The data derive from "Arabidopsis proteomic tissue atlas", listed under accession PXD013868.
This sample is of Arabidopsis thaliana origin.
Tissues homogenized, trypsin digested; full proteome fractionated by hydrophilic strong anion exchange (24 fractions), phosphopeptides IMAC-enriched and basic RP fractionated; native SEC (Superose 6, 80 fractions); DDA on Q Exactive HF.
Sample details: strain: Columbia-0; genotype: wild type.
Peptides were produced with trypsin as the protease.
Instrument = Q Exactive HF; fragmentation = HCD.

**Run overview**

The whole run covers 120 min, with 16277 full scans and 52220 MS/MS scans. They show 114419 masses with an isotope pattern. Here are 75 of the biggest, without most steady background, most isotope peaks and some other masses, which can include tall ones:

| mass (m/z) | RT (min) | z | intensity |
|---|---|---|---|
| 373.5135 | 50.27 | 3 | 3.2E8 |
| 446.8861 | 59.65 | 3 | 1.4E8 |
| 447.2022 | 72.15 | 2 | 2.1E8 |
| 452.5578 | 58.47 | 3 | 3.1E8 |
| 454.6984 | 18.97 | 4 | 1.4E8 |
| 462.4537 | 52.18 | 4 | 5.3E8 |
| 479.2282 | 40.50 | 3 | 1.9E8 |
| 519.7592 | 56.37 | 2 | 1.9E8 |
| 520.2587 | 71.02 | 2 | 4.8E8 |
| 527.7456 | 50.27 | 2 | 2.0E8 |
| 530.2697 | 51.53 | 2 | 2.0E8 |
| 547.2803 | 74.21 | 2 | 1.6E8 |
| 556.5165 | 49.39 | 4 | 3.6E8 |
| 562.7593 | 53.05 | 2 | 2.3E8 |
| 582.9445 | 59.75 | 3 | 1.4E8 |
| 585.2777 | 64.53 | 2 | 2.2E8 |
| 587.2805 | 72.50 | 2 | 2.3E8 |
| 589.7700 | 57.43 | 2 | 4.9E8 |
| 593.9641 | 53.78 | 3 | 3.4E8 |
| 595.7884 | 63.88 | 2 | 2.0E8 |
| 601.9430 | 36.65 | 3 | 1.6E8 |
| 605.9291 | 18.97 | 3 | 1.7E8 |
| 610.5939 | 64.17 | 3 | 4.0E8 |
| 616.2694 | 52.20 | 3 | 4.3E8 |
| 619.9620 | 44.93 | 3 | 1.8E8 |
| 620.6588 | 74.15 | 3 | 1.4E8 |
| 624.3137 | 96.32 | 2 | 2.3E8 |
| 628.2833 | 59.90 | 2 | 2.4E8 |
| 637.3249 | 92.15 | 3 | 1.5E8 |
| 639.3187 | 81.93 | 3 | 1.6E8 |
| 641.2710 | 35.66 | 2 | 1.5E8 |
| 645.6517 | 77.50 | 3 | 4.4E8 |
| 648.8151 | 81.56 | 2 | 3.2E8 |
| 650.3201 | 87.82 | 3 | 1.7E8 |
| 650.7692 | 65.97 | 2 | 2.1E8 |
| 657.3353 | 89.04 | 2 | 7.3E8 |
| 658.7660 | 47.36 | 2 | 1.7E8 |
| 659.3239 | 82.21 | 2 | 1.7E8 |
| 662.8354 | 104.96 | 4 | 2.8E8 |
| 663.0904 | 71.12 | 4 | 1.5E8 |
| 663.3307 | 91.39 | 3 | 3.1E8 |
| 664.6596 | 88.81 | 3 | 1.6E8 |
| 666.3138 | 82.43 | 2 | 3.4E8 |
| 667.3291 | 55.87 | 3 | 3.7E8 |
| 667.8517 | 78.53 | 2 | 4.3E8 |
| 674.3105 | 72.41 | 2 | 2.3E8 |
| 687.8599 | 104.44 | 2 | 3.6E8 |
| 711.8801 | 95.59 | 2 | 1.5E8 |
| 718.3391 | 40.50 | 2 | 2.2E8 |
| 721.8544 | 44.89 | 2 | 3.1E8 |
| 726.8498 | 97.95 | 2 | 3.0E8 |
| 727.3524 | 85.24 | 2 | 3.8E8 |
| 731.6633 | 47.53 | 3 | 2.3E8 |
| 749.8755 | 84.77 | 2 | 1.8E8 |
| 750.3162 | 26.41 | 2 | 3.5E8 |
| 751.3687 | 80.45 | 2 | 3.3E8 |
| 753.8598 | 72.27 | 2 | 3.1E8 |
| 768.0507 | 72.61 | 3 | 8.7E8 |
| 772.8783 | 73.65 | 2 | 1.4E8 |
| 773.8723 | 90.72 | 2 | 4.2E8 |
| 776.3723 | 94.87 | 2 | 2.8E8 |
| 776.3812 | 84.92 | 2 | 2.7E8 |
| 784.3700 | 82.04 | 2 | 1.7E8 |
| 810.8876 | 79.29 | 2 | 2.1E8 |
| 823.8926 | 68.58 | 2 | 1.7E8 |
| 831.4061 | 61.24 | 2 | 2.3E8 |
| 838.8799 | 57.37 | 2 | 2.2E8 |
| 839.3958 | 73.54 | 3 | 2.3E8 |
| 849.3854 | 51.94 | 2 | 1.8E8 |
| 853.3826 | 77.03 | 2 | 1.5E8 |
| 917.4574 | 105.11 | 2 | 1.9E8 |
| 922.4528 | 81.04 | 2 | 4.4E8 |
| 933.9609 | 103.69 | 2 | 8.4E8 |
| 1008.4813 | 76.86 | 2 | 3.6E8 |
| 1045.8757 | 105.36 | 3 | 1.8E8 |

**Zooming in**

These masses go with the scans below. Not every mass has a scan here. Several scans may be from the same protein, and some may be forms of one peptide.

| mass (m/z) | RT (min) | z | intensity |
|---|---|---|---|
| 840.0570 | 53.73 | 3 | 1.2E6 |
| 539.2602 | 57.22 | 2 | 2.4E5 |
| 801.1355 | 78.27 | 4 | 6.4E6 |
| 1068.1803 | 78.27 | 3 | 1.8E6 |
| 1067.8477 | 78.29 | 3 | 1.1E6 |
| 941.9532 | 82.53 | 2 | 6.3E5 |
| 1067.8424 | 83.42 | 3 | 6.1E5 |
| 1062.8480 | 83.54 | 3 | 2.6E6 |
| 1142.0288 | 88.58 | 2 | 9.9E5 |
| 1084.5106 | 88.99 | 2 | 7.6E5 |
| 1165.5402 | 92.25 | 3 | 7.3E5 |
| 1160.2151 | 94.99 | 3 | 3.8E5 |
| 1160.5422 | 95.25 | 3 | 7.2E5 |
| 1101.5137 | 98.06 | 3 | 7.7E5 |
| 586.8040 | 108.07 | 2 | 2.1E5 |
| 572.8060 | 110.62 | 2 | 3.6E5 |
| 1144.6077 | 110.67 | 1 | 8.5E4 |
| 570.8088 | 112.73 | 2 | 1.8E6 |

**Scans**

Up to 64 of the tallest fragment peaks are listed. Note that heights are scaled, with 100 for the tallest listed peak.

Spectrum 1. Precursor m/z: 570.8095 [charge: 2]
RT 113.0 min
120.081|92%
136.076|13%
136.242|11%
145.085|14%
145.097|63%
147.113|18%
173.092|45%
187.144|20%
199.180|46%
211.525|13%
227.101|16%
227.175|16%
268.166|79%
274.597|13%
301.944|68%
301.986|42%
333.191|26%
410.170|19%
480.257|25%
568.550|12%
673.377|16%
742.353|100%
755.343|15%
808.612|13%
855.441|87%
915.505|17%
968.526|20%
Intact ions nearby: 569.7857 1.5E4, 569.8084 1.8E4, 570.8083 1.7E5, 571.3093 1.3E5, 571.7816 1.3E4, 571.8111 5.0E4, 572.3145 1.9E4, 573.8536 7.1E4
Peptide: ATILFDFWK
ID confidence: confident, 99%
Marked peaks: 742.353 = y5+ | 120.081 = F immonium | 855.441 = y6+ | 268.166 = b3-H2O+ | 145.097 = a2+ | 199.180 = internal IL-CO | 173.092 = b2+ | 333.191 = y2+ | 480.257 = y3+ | 968.526 = y7+ | 410.170 = internal FDF | 147.113 = y1+ | 227.175 = internal IL

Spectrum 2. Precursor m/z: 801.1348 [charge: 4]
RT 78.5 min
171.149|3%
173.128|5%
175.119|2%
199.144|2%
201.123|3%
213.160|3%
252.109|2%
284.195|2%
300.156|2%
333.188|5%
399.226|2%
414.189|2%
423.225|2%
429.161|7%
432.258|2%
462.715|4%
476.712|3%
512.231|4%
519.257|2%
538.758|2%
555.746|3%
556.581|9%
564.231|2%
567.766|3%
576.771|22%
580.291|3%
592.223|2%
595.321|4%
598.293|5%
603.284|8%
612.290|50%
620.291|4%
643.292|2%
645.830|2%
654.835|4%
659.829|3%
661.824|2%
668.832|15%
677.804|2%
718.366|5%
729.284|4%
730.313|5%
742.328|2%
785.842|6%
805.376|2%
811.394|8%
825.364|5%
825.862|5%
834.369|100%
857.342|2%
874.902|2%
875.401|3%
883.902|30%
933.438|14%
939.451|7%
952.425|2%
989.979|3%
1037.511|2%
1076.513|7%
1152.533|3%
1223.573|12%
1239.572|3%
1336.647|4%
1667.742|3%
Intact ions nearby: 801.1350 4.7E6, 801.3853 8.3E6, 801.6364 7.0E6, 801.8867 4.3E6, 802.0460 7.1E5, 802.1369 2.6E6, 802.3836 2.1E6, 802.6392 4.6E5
Peptide: SLM[Oxidation]ASHSPPLDALVVPSEDYHQSEYVSAR
ID confidence: confident, 99%
Marked peaks: 834.369 = y14++ | 612.290 = b12++ | 883.902 = y15++ | 576.771 = b11++ | 668.832 = b13++ | 933.438 = y16++ | 1223.573 = b12+ | 556.581 = y14+++ | 603.284 = b12-H2O++ | 811.394 = y7+ | 939.451 = y8+ | 429.161 = internal PSED | 1076.513 = y9+ | 785.842 = y13++ | 825.862 = y14-NH3++ | 730.313 = b7+ | 173.128 = a2+ | 333.188 = y3+ | 825.364 = y14-H2O++ | 718.366 = b14++ | 462.715 = b9++ | 729.284 = internal PSEDYH | 620.291 = y10++ | 1336.647 = b13+ | 595.321 = y5+ | 567.766 = b11-H2O++ | 201.123 = b2+ | 171.149 = internal VV-CO | 1152.533 = b11+ | 213.160 = internal LV | 875.401 = y15-H2O++ isotope | 989.979 = y17++ | 1667.742 = y14+ | 1239.572 = y10+ | 659.829 = b13-H2O++ | 538.758 = y9++ | 175.119 = y1+ | 592.223 = internal PSEDY | 874.902 = y15-H2O++ | 677.804 = y11++ | 300.156 = internal LDA | 742.328 = y12++ | 399.226 = internal DALV | 519.257 = b10++ | 414.189 = b8++ | 284.195 = internal ALV | 1037.511 = b10+ | 423.225 = internal PPLD | 432.258 = y4+ | 643.292 = b6+ | 199.144 = internal VV

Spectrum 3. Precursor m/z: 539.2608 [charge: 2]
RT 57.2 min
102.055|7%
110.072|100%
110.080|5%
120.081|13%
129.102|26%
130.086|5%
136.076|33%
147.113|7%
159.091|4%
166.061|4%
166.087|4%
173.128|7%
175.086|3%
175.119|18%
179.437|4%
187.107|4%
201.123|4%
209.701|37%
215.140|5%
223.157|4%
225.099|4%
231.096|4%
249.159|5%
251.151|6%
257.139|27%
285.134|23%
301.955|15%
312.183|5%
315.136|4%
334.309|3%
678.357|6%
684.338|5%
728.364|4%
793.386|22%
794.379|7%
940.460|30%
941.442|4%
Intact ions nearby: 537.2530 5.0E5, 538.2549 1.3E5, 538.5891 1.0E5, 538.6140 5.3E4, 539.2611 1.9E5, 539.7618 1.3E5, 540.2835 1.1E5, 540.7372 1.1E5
Peptide: HFDEFLNR
ID confidence: confident, 98%
Marked peaks: 110.072 = H immonium | 940.460 = y7+ | 257.139 = a2+ | 285.134 = b2+ | 793.386 = y6+ | 175.119 = y1+ | 120.081 = F immonium | 102.055 = E immonium | 678.357 = y5+

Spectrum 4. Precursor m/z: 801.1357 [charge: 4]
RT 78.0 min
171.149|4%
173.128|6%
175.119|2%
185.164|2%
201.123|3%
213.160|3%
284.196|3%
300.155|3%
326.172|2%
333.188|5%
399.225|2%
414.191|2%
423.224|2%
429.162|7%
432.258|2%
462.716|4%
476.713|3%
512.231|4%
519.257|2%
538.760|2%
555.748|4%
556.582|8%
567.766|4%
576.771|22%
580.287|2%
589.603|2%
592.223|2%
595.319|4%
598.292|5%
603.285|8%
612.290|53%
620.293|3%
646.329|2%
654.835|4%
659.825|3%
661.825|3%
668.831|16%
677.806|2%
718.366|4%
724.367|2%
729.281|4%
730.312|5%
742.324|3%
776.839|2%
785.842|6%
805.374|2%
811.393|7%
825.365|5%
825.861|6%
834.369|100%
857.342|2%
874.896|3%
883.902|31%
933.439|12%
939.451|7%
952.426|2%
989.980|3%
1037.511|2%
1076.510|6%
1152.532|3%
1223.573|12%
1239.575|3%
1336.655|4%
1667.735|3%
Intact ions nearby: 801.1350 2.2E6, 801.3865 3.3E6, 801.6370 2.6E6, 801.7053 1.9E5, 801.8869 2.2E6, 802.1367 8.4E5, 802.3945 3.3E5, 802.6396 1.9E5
The same precursor as scan 2. Shared peaks include that scan's y12++, y13++, y14+, y14++, y14+++, y15++, y16++ and y17++.
Peptide: SLM[Oxidation]ASHSPPLDALVVPSEDYHQSEYVSAR
ID confidence: confident, 99%
Marked peaks: 834.369 = y14++ | 612.290 = b12++ | 883.902 = y15++ | 576.771 = b11++ | 668.831 = b13++ | 933.439 = y16++ | 1223.573 = b12+ | 556.582 = y14+++ | 603.285 = b12-H2O++ | 811.393 = y7+ | 429.162 = internal PSED | 939.451 = y8+ | 785.842 = y13++ | 825.861 = y14-NH3++ | 173.128 = a2+ | 1076.510 = y9+ | 333.188 = y3+ | 825.365 = y14-H2O++ | 730.312 = b7+ | 462.716 = b9++ | 718.366 = b14++ | 1336.655 = b13+ | 595.319 = y5+ | 729.281 = internal PSEDYH | 567.766 = b11-H2O++ | 1152.532 = b11+ | 620.293 = y10++ | 1239.575 = y10+ | 213.160 = internal LV | 659.825 = b13-H2O++ | 201.123 = b2+ | 300.155 = internal LDA | 742.324 = y12++ | 874.896 = y15-H2O++ | 989.980 = y17++ | 284.196 = internal ALV | 1667.735 = y14+ | 175.119 = y1+ | 1037.511 = b10+ | 423.224 = internal PPLD | 776.839 = y13-H2O++ | 414.191 = b8++ | 592.223 = internal PSEDY | 399.225 = internal DALV | 724.367 = y6+ | 326.172 = internal PLD | 432.258 = y4+ | 538.760 = y9++ | 677.806 = y11++ | 519.257 = b10++ | 589.603 = y15+++ | 185.164 = internal LV-CO

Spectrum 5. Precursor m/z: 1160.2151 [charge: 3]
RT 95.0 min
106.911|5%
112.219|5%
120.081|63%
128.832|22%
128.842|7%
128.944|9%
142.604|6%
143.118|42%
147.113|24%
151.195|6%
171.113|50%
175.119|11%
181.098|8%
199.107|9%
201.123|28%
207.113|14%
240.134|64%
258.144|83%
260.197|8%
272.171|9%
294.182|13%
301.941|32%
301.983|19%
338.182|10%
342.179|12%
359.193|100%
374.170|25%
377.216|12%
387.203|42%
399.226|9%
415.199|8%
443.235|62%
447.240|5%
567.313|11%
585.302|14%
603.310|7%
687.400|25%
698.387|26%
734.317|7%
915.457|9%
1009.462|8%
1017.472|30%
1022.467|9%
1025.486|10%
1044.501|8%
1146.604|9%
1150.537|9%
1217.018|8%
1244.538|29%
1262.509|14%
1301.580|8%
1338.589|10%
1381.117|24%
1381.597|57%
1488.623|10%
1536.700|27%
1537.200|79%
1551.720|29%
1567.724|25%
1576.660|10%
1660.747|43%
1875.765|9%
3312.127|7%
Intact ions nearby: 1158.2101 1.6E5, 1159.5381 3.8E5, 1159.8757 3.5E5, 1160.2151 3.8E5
Peptide: GLSFPTISSVGSNAAVIHYSPEPEAC[Carbamidomethyl]AEMDPDK selected as M+2
ID confidence: probable, 90%
Marked peaks: 359.193 = y3+ | 258.144 = b3+ | 1537.200 = y29++ isotope | 240.134 = b3-H2O+ | 120.081 = F immonium | 171.113 = b2+ | 143.118 = a2+ | 387.203 = b4-H2O+ | 1244.538 = y23++ | 201.123 = internal LS | 1536.700 = y29++ | 698.387 = b7-H2O+ | 1381.117 = y26++ | 147.113 = y1+ | 1262.509 = y11+ | 585.302 = b6-H2O+ | 1488.623 = y13+ | 199.107 = internal PT | 399.226 = internal PTIS | 1875.765 = y16+ | 181.098 = internal PT-H2O | 734.317 = y6+ | 603.310 = b6+

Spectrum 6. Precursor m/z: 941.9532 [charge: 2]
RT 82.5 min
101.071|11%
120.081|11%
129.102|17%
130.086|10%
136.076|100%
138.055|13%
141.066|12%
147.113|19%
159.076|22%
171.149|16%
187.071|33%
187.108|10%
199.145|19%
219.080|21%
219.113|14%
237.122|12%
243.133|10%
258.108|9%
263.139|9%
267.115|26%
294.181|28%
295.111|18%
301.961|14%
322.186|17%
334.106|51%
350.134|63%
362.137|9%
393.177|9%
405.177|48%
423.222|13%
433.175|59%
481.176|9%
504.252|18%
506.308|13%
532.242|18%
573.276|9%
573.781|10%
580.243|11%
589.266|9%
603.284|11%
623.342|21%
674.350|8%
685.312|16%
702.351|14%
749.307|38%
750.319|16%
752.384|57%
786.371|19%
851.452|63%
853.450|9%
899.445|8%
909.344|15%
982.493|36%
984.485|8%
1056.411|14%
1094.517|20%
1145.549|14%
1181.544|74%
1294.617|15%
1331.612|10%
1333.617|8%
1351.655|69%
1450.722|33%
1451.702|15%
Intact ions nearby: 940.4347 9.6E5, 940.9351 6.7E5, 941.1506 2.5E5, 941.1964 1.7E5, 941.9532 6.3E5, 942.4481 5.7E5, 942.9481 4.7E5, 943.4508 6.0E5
Peptide: AM[Oxidation]DVVGISSEEQDAIFR
ID confidence: probable, 90%
Marked peaks: 1181.544 = y10+ | 1351.655 = y12+ | 433.175 = b4+ | 334.106 = b3+ | 405.177 = a4+ | 1450.722 = y13+ | 219.080 = b2+ | 1094.517 = y9+ | 532.242 = b5+ | 504.252 = a5+ | 322.186 = y2+ | 1294.617 = y11+ | 702.351 = b7+ | 506.308 = y4+ | 120.081 = F immonium | 101.071 = Q immonium | 362.137 = internal M[Oxidation]DV | 589.266 = b6+ | 674.350 = a7+

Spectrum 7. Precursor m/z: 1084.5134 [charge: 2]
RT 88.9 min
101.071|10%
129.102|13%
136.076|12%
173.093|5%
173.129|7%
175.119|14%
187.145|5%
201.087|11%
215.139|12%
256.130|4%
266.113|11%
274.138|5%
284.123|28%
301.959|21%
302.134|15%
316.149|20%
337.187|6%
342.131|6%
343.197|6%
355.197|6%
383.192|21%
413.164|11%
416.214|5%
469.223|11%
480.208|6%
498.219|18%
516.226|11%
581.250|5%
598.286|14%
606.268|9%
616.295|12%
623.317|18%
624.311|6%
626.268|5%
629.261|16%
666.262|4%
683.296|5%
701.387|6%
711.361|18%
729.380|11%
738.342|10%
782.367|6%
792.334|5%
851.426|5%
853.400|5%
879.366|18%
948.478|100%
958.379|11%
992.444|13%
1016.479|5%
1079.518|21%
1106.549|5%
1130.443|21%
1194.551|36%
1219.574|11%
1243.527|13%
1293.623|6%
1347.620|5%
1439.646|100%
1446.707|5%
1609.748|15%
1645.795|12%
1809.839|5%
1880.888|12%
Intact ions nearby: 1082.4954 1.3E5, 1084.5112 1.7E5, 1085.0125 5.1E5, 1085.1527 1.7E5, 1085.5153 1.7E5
Peptide: TLQSEGLPVLGDASESDYMR
ID confidence: confident, 99%
Marked peaks: 1439.646 = y13+ | 1130.443 = y10+ | 711.361 = b7-H2O+ | 1609.748 = y15+ | 598.286 = b6-H2O+ | 175.119 = y1+ | 1243.527 = y11+ | 616.295 = b6+ | 136.076 = Y immonium | 215.139 = b2+ | 729.380 = b7+ | 469.223 = y3+ | 101.071 = Q immonium | 343.197 = b3+ | 701.387 = a7+ | 187.145 = a2+

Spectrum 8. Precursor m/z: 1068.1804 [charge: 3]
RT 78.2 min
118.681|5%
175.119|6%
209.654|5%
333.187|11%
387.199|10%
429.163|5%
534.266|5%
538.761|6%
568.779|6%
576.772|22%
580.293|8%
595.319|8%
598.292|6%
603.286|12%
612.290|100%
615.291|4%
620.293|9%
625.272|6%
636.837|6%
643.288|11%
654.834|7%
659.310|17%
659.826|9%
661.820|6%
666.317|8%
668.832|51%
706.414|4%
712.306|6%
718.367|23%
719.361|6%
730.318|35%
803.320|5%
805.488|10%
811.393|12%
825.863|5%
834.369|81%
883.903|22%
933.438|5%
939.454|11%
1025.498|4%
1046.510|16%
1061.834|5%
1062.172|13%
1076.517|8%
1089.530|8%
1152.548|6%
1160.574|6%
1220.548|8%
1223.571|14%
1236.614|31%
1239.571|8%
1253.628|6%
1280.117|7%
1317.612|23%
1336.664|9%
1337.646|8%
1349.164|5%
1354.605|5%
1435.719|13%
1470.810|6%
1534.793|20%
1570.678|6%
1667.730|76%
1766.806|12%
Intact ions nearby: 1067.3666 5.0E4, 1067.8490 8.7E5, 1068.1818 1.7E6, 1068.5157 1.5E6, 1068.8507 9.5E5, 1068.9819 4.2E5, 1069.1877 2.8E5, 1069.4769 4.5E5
Peptide: SLM[Oxidation]ASHSPPLDALVVPSEDYHQSEYVSAR selected as M+1
ID confidence: confident, 98%
Marked peaks: 612.290 = b12++ | 834.369 = y14++ | 1667.730 = y14+ | 668.832 = b13++ | 730.318 = b7+ | 1236.614 = y22++ | 718.367 = b14++ | 576.772 = b11++ | 883.903 = y15++ | 1534.793 = b15+ | 1046.510 = precursor-CH4SO+++ | 1223.571 = b12+ | 1435.719 = b14+ | 1062.172 = precursor-NH3+++ | 603.286 = b12-H2O++ | 1766.806 = y15+ | 811.393 = y7+ | 939.454 = y8+ | 333.187 = y3+ | 643.288 = b6+ | 1336.664 = b13+ | 659.826 = b13-H2O++ | 620.293 = y10++ | 666.317 = b7-CH4SO+ | 595.319 = y5+ | 1239.571 = y10+ | 1076.517 = y9+ | 1280.117 = y23++ | 175.119 = y1+ | 538.761 = y9++ | 625.272 = b6-H2O+ | 1570.678 = y13+ | 712.306 = b7-H2O+ | 825.863 = y14-NH3++ | 933.438 = y16++ | 1061.834 = precursor-H2O+++ | 429.163 = internal PSED | 1354.605 = y11+ | 1025.498 = y18++ | 615.291 = a6+

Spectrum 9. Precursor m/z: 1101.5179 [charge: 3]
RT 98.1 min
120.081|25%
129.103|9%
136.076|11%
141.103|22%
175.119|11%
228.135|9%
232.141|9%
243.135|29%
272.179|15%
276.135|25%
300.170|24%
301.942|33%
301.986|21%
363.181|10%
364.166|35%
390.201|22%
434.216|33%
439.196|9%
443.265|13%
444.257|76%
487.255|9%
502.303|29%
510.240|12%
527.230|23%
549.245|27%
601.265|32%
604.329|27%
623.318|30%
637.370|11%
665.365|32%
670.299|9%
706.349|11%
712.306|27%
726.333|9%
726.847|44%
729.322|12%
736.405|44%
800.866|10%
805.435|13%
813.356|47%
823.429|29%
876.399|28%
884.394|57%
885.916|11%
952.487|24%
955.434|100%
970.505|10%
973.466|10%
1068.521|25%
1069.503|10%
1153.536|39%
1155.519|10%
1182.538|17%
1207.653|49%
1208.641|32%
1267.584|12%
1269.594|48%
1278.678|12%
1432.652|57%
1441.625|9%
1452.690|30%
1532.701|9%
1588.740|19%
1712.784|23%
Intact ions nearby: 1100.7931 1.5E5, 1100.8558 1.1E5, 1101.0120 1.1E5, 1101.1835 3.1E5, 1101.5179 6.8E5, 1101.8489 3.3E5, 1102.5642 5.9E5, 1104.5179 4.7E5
Peptide: GILEQERGPC[Carbamidomethyl]DQDTLGVYSNLAATYDAMGR selected as M+2
ID confidence: probable, 90%
Marked peaks: 955.434 = y9+ | 1432.652 = y13+ | 884.394 = y8+ | 1269.594 = y12+ | 813.356 = y7+ | 434.216 = y4+ | 876.399 = b16-H2O++ | 712.306 = y6+ | 549.245 = y5+ | 1068.521 = y10+ | 1712.784 = b15+ | 1588.740 = y15+ | 136.076 = Y immonium | 175.119 = y1+ | 363.181 = y3+ | 232.141 = y2+

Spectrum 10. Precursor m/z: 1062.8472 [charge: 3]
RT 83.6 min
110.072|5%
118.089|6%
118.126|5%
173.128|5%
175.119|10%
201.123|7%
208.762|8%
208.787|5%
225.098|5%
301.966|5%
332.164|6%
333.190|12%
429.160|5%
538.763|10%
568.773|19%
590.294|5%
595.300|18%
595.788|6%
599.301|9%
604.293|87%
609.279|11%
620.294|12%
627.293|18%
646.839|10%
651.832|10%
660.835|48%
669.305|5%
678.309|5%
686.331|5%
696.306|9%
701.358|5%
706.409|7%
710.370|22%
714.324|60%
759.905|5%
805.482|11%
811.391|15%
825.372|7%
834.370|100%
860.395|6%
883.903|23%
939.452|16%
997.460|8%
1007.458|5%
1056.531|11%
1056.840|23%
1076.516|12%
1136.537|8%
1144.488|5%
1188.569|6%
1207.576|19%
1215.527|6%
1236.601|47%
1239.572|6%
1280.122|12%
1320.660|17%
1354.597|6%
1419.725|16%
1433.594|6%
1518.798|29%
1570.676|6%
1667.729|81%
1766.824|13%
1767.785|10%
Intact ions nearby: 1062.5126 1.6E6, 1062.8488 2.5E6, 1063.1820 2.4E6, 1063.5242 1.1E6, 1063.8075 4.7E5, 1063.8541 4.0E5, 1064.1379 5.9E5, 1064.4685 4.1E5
Peptide: SLMASHSPPLDALVVPSEDYHQSEYVSAR selected as M+1
ID confidence: confident, 99%
Marked peaks: 834.370 = y14++ | 604.293 = b12++ | 1667.729 = y14+ | 714.324 = b7+ | 660.835 = b13++ | 1236.601 = y22++ | 1518.798 = b15+ | 883.903 = y15++ | 1056.840 = precursor-NH3+++ | 710.370 = b14++ | 1207.576 = b12+ | 568.773 = b11++ | 627.293 = b6+ | 1320.660 = b13+ | 1419.725 = b14+ | 939.452 = y8+ | 333.190 = y3+ | 620.294 = y10++ | 1076.516 = y9+ | 1280.122 = y23++ | 609.279 = b6-H2O+ | 651.832 = b13-H2O++ | 538.763 = y9++ | 175.119 = y1+ | 599.301 = a6+ | 696.306 = b7-H2O+ | 1136.537 = b11+ | 825.372 = y14-H2O++ | 201.123 = b2+ | 1239.572 = y10+ | 1570.676 = y13+ | 332.164 = b3+ | 1354.597 = y11+ | 686.331 = a7+ | 110.072 = H immonium | 173.128 = a2+ | 225.098 = internal SH | 429.160 = internal PSED | 759.905 = b15++ | 701.358 = b14-H2O++

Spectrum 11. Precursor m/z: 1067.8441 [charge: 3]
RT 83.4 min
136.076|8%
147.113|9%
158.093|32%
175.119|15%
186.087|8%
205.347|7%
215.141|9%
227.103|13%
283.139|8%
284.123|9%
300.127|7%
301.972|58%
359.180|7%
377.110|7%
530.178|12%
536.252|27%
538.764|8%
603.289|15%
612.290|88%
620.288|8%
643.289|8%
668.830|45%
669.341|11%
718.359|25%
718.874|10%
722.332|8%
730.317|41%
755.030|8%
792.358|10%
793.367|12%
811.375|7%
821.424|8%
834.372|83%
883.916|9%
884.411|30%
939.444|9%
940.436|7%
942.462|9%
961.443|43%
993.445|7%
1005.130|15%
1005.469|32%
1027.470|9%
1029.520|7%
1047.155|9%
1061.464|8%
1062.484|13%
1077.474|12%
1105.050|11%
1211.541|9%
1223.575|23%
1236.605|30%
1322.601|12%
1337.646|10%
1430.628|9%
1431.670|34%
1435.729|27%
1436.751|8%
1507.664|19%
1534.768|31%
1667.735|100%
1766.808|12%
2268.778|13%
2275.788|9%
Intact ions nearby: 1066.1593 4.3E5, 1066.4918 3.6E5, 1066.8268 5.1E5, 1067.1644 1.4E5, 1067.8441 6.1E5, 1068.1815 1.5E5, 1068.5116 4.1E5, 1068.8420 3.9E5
Same neutral mass as scan 2, at another charge, but 5 min later. The peaks in common include that scan's b14++, y1+, y8+, y9++, y10++, y14+, y14++ and y15++.
Peptide: SLM[Oxidation]ASHSPPLDALVVPSEDYHQSEYVSAR
ID confidence: probable, 90%
Marked peaks: 1667.735 = y14+ | 612.290 = b12++ | 834.372 = y14++ | 668.830 = b13++ | 730.317 = b7+ | 158.093 = y1-NH3+ | 1534.768 = b15+ | 1236.605 = y22++ | 1435.729 = b14+ | 718.359 = b14++ | 1223.575 = b12+ | 175.119 = y1+ | 603.289 = b12-H2O++ | 1766.808 = y15+ | 939.444 = y8+ | 883.916 = y15++ | 136.076 = Y immonium | 620.288 = y10++ | 643.289 = b6+ | 538.764 = y9++

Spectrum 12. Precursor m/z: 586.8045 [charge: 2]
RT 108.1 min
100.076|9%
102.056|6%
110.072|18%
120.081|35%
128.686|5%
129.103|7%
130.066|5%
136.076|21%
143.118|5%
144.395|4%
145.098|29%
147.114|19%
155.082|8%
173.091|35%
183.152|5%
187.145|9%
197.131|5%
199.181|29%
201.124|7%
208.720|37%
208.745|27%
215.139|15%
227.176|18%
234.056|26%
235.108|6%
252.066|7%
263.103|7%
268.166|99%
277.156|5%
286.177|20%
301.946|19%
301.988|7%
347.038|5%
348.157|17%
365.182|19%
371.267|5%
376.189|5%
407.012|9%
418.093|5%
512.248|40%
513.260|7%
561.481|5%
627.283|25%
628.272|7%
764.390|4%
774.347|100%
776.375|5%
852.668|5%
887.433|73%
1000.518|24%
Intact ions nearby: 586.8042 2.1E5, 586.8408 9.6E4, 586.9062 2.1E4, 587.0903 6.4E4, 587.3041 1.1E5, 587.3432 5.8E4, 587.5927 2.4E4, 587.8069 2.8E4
Relative to scan 1, this peptide measures about 31.99 Da heavier. Shared peaks include scan 1's b2+ and y1+. Shifted by that mass: that scan's y2+ to 365.182, y3+ to 512.248, y5+ to 774.347, y6+ to 887.433, y7+ to 1000.518.
Peptide: ATILFDFW[Dioxidation]K
ID confidence: probable, 90%
Marked peaks: 774.347 = y5+ | 268.166 = b3-H2O+ | 887.433 = y6+ | 512.248 = y3+ | 173.091 = b2+ | 120.081 = F immonium | 145.098 = a2+ | 199.181 = internal IL-CO | 627.283 = y4+ | 1000.518 = y7+ | 286.177 = b3+ | 365.182 = y2+ | 147.114 = y1+ | 227.176 = internal IL | 348.157 = y2-NH3+ | 215.139 = internal TI | 187.145 = internal TI-CO | 155.082 = b2-H2O+ | 263.103 = internal FD | 129.103 = y1-H2O+ | 235.108 = internal FD-CO | 376.189 = internal LFD | 197.131 = internal TI-H2O

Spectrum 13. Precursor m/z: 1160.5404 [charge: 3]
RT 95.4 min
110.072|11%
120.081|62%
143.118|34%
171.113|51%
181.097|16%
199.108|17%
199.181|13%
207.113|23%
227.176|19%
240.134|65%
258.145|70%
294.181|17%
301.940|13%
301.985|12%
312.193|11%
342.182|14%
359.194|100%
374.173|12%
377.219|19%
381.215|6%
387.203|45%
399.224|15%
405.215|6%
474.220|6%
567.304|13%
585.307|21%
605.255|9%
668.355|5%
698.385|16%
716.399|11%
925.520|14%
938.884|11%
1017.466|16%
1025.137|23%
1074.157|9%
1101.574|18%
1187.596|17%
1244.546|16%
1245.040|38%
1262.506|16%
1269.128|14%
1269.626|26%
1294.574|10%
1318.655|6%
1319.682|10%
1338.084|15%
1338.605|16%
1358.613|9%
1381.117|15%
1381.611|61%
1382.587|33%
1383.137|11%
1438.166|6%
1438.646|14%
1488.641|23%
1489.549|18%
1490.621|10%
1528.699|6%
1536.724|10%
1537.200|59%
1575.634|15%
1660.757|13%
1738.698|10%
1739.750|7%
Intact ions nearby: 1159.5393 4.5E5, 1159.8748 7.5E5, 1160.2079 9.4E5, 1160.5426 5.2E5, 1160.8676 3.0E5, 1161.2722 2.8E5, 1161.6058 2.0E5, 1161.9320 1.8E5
Peptide: GLSFPTISSVGSN[Deamidated]AAVIHYSPEPEAC[Carbamidomethyl]AEMDPDK selected as M+2
ID confidence: probable, 90%
Marked peaks: 359.194 = y3+ | 258.145 = b3+ | 240.134 = b3-H2O+ | 120.081 = F immonium | 1381.611 = y26++ | 1537.200 = y29++ | 171.113 = b2+ | 387.203 = b4-H2O+ | 1245.040 = y23++ | 143.118 = a2+ | 585.307 = b6-H2O+ | 377.219 = a4+ | 294.181 = internal PTI-H2O | 199.108 = internal PT | 1262.506 = y11+ | 698.385 = b7-H2O+ | 181.097 = internal PT-H2O | 1575.634 = y14+ | 399.224 = internal PTIS | 1338.084 = y25++ | 312.193 = internal PTI | 716.399 = b7+ | 110.072 = H immonium | 1738.698 = y15+ | 1294.574 = y24++ | 605.255 = y5+ | 1074.157 = y30+++ | 405.215 = b4+ | 1438.166 = y27++ | 474.220 = y4+ | 1528.699 = y29-NH3++

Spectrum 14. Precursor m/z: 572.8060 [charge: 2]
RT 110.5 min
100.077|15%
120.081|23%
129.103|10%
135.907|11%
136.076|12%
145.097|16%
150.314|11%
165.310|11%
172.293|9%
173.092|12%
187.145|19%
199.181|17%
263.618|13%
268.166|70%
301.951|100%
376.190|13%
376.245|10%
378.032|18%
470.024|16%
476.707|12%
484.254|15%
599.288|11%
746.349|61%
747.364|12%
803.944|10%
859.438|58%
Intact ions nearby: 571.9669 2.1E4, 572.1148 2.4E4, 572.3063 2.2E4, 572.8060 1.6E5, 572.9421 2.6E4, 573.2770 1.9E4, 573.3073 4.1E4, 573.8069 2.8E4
Relative to scan 1, the neutral mass is about 3.99 Da heavier. Recurring here: that scan's b2+. Moved by the same mass: scan 1's y3+ to 484.254, y5+ to 746.349, y6+ to 859.438.
Peptide: ATILFDFW[Trp->Kynurenin]K
ID confidence: probable, 90%
Marked peaks: 268.166 = b3-H2O+ | 746.349 = y5+ | 859.438 = y6+ | 120.081 = F immonium | 145.097 = a2+ | 484.254 = y3+ | 376.190 = internal LFD | 173.092 = b2+ | 599.288 = y4+ | 129.103 = y1-H2O+

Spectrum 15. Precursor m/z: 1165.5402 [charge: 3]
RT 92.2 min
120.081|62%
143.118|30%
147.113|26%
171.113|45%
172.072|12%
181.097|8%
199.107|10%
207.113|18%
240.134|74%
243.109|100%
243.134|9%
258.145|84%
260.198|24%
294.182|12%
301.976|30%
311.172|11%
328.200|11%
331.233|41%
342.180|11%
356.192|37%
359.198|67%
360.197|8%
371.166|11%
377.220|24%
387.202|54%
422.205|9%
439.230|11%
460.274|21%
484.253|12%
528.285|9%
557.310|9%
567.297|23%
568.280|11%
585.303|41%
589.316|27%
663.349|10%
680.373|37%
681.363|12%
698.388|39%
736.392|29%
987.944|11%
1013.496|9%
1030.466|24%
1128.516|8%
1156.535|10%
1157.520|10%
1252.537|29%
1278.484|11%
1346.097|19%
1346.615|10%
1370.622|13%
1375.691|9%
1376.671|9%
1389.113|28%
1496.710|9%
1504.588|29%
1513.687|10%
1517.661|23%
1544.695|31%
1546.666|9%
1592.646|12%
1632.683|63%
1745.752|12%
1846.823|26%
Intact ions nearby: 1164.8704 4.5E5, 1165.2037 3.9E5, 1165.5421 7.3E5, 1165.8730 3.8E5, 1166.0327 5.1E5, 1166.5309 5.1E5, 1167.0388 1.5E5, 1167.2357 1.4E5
Peptide: GLSFPTISSVGSNAAVIHYSPEPEAC[Carbamidomethyl]AEM[Oxidation]DPDK selected as M+2
ID confidence: probable, 90%
Marked peaks: 258.145 = b3+ | 240.134 = b3-H2O+ | 120.081 = F immonium | 387.202 = b4-H2O+ | 171.113 = b2+ | 585.303 = b6-H2O+ | 698.388 = b7-H2O+ | 356.192 = internal NAAV | 1544.695 = y29++ | 143.118 = a2+ | 1504.588 = y13+ | 1252.537 = y23++ | 1389.113 = y26++ | 147.113 = y1+ | 484.253 = b5-H2O+ | 1278.484 = y11+ | 199.107 = internal PT | 181.097 = internal PT-H2O

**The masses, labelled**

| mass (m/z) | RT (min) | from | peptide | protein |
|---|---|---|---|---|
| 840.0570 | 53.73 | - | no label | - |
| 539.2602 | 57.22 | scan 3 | HFDEFLNR | XI-B |
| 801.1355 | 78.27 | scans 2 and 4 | SLM[Oxidation]ASHSPPLDALVVPSEDYHQSEYVSAR | APP1 |
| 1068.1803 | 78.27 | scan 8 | SLM[Oxidation]ASHSPPLDALVVPSEDYHQSEYVSAR selected as M+1 | APP1 |
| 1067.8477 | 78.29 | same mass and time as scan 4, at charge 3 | SLM[Oxidation]ASHSPPLDALVVPSEDYHQSEYVSAR | APP1 |
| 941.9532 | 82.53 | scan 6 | AM[Oxidation]DVVGISSEEQDAIFR | XI-B |
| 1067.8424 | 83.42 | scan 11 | SLM[Oxidation]ASHSPPLDALVVPSEDYHQSEYVSAR | APP1 |
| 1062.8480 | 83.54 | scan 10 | SLMASHSPPLDALVVPSEDYHQSEYVSAR selected as M+1 | APP1 |
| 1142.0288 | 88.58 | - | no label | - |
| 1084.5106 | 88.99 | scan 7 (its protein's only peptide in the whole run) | TLQSEGLPVLGDASESDYMR | T6K12.12 (rests on one peptide) |
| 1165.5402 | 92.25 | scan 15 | GLSFPTISSVGSNAAVIHYSPEPEAC[Carbamidomethyl]AEM[Oxidation]DPDK selected as M+2 | APP1 |
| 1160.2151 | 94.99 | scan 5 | GLSFPTISSVGSNAAVIHYSPEPEAC[Carbamidomethyl]AEMDPDK selected as M+2 | APP1 |
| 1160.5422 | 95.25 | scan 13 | GLSFPTISSVGSN[Deamidated]AAVIHYSPEPEAC[Carbamidomethyl]AEMDPDK selected as M+2 | APP1 |
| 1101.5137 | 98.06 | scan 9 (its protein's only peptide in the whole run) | GILEQERGPC[Carbamidomethyl]DQDTLGVYSNLAATYDAMGR selected as M+2 | KLCR1 (rests on one peptide) |
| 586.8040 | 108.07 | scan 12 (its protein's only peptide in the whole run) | ATILFDFW[Dioxidation]K | COPT5 (rests on one peptide) |
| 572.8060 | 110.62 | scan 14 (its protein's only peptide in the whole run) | ATILFDFW[Trp->Kynurenin]K | COPT5 (rests on one peptide) |
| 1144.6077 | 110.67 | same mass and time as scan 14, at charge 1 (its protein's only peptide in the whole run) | ATILFDFW[Trp->Kynurenin]K | COPT5 (rests on one peptide) |
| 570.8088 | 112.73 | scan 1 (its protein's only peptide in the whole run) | ATILFDFWK | COPT5 (rests on one peptide) |

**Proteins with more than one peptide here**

- Scans 2, 4, 5, 8, 10, 11, 13 and 15: 2 peptides of Aminopeptidase P1 (APP1, F4JQH3). These scans cover residues 10-38 and 403-435 of its 645 residues.
- Scans 3 and 6: 2 peptides of Myosin-8 (XI-B, F4I460). These scans cover residues 306-322 and 672-679 of its 1500 residues.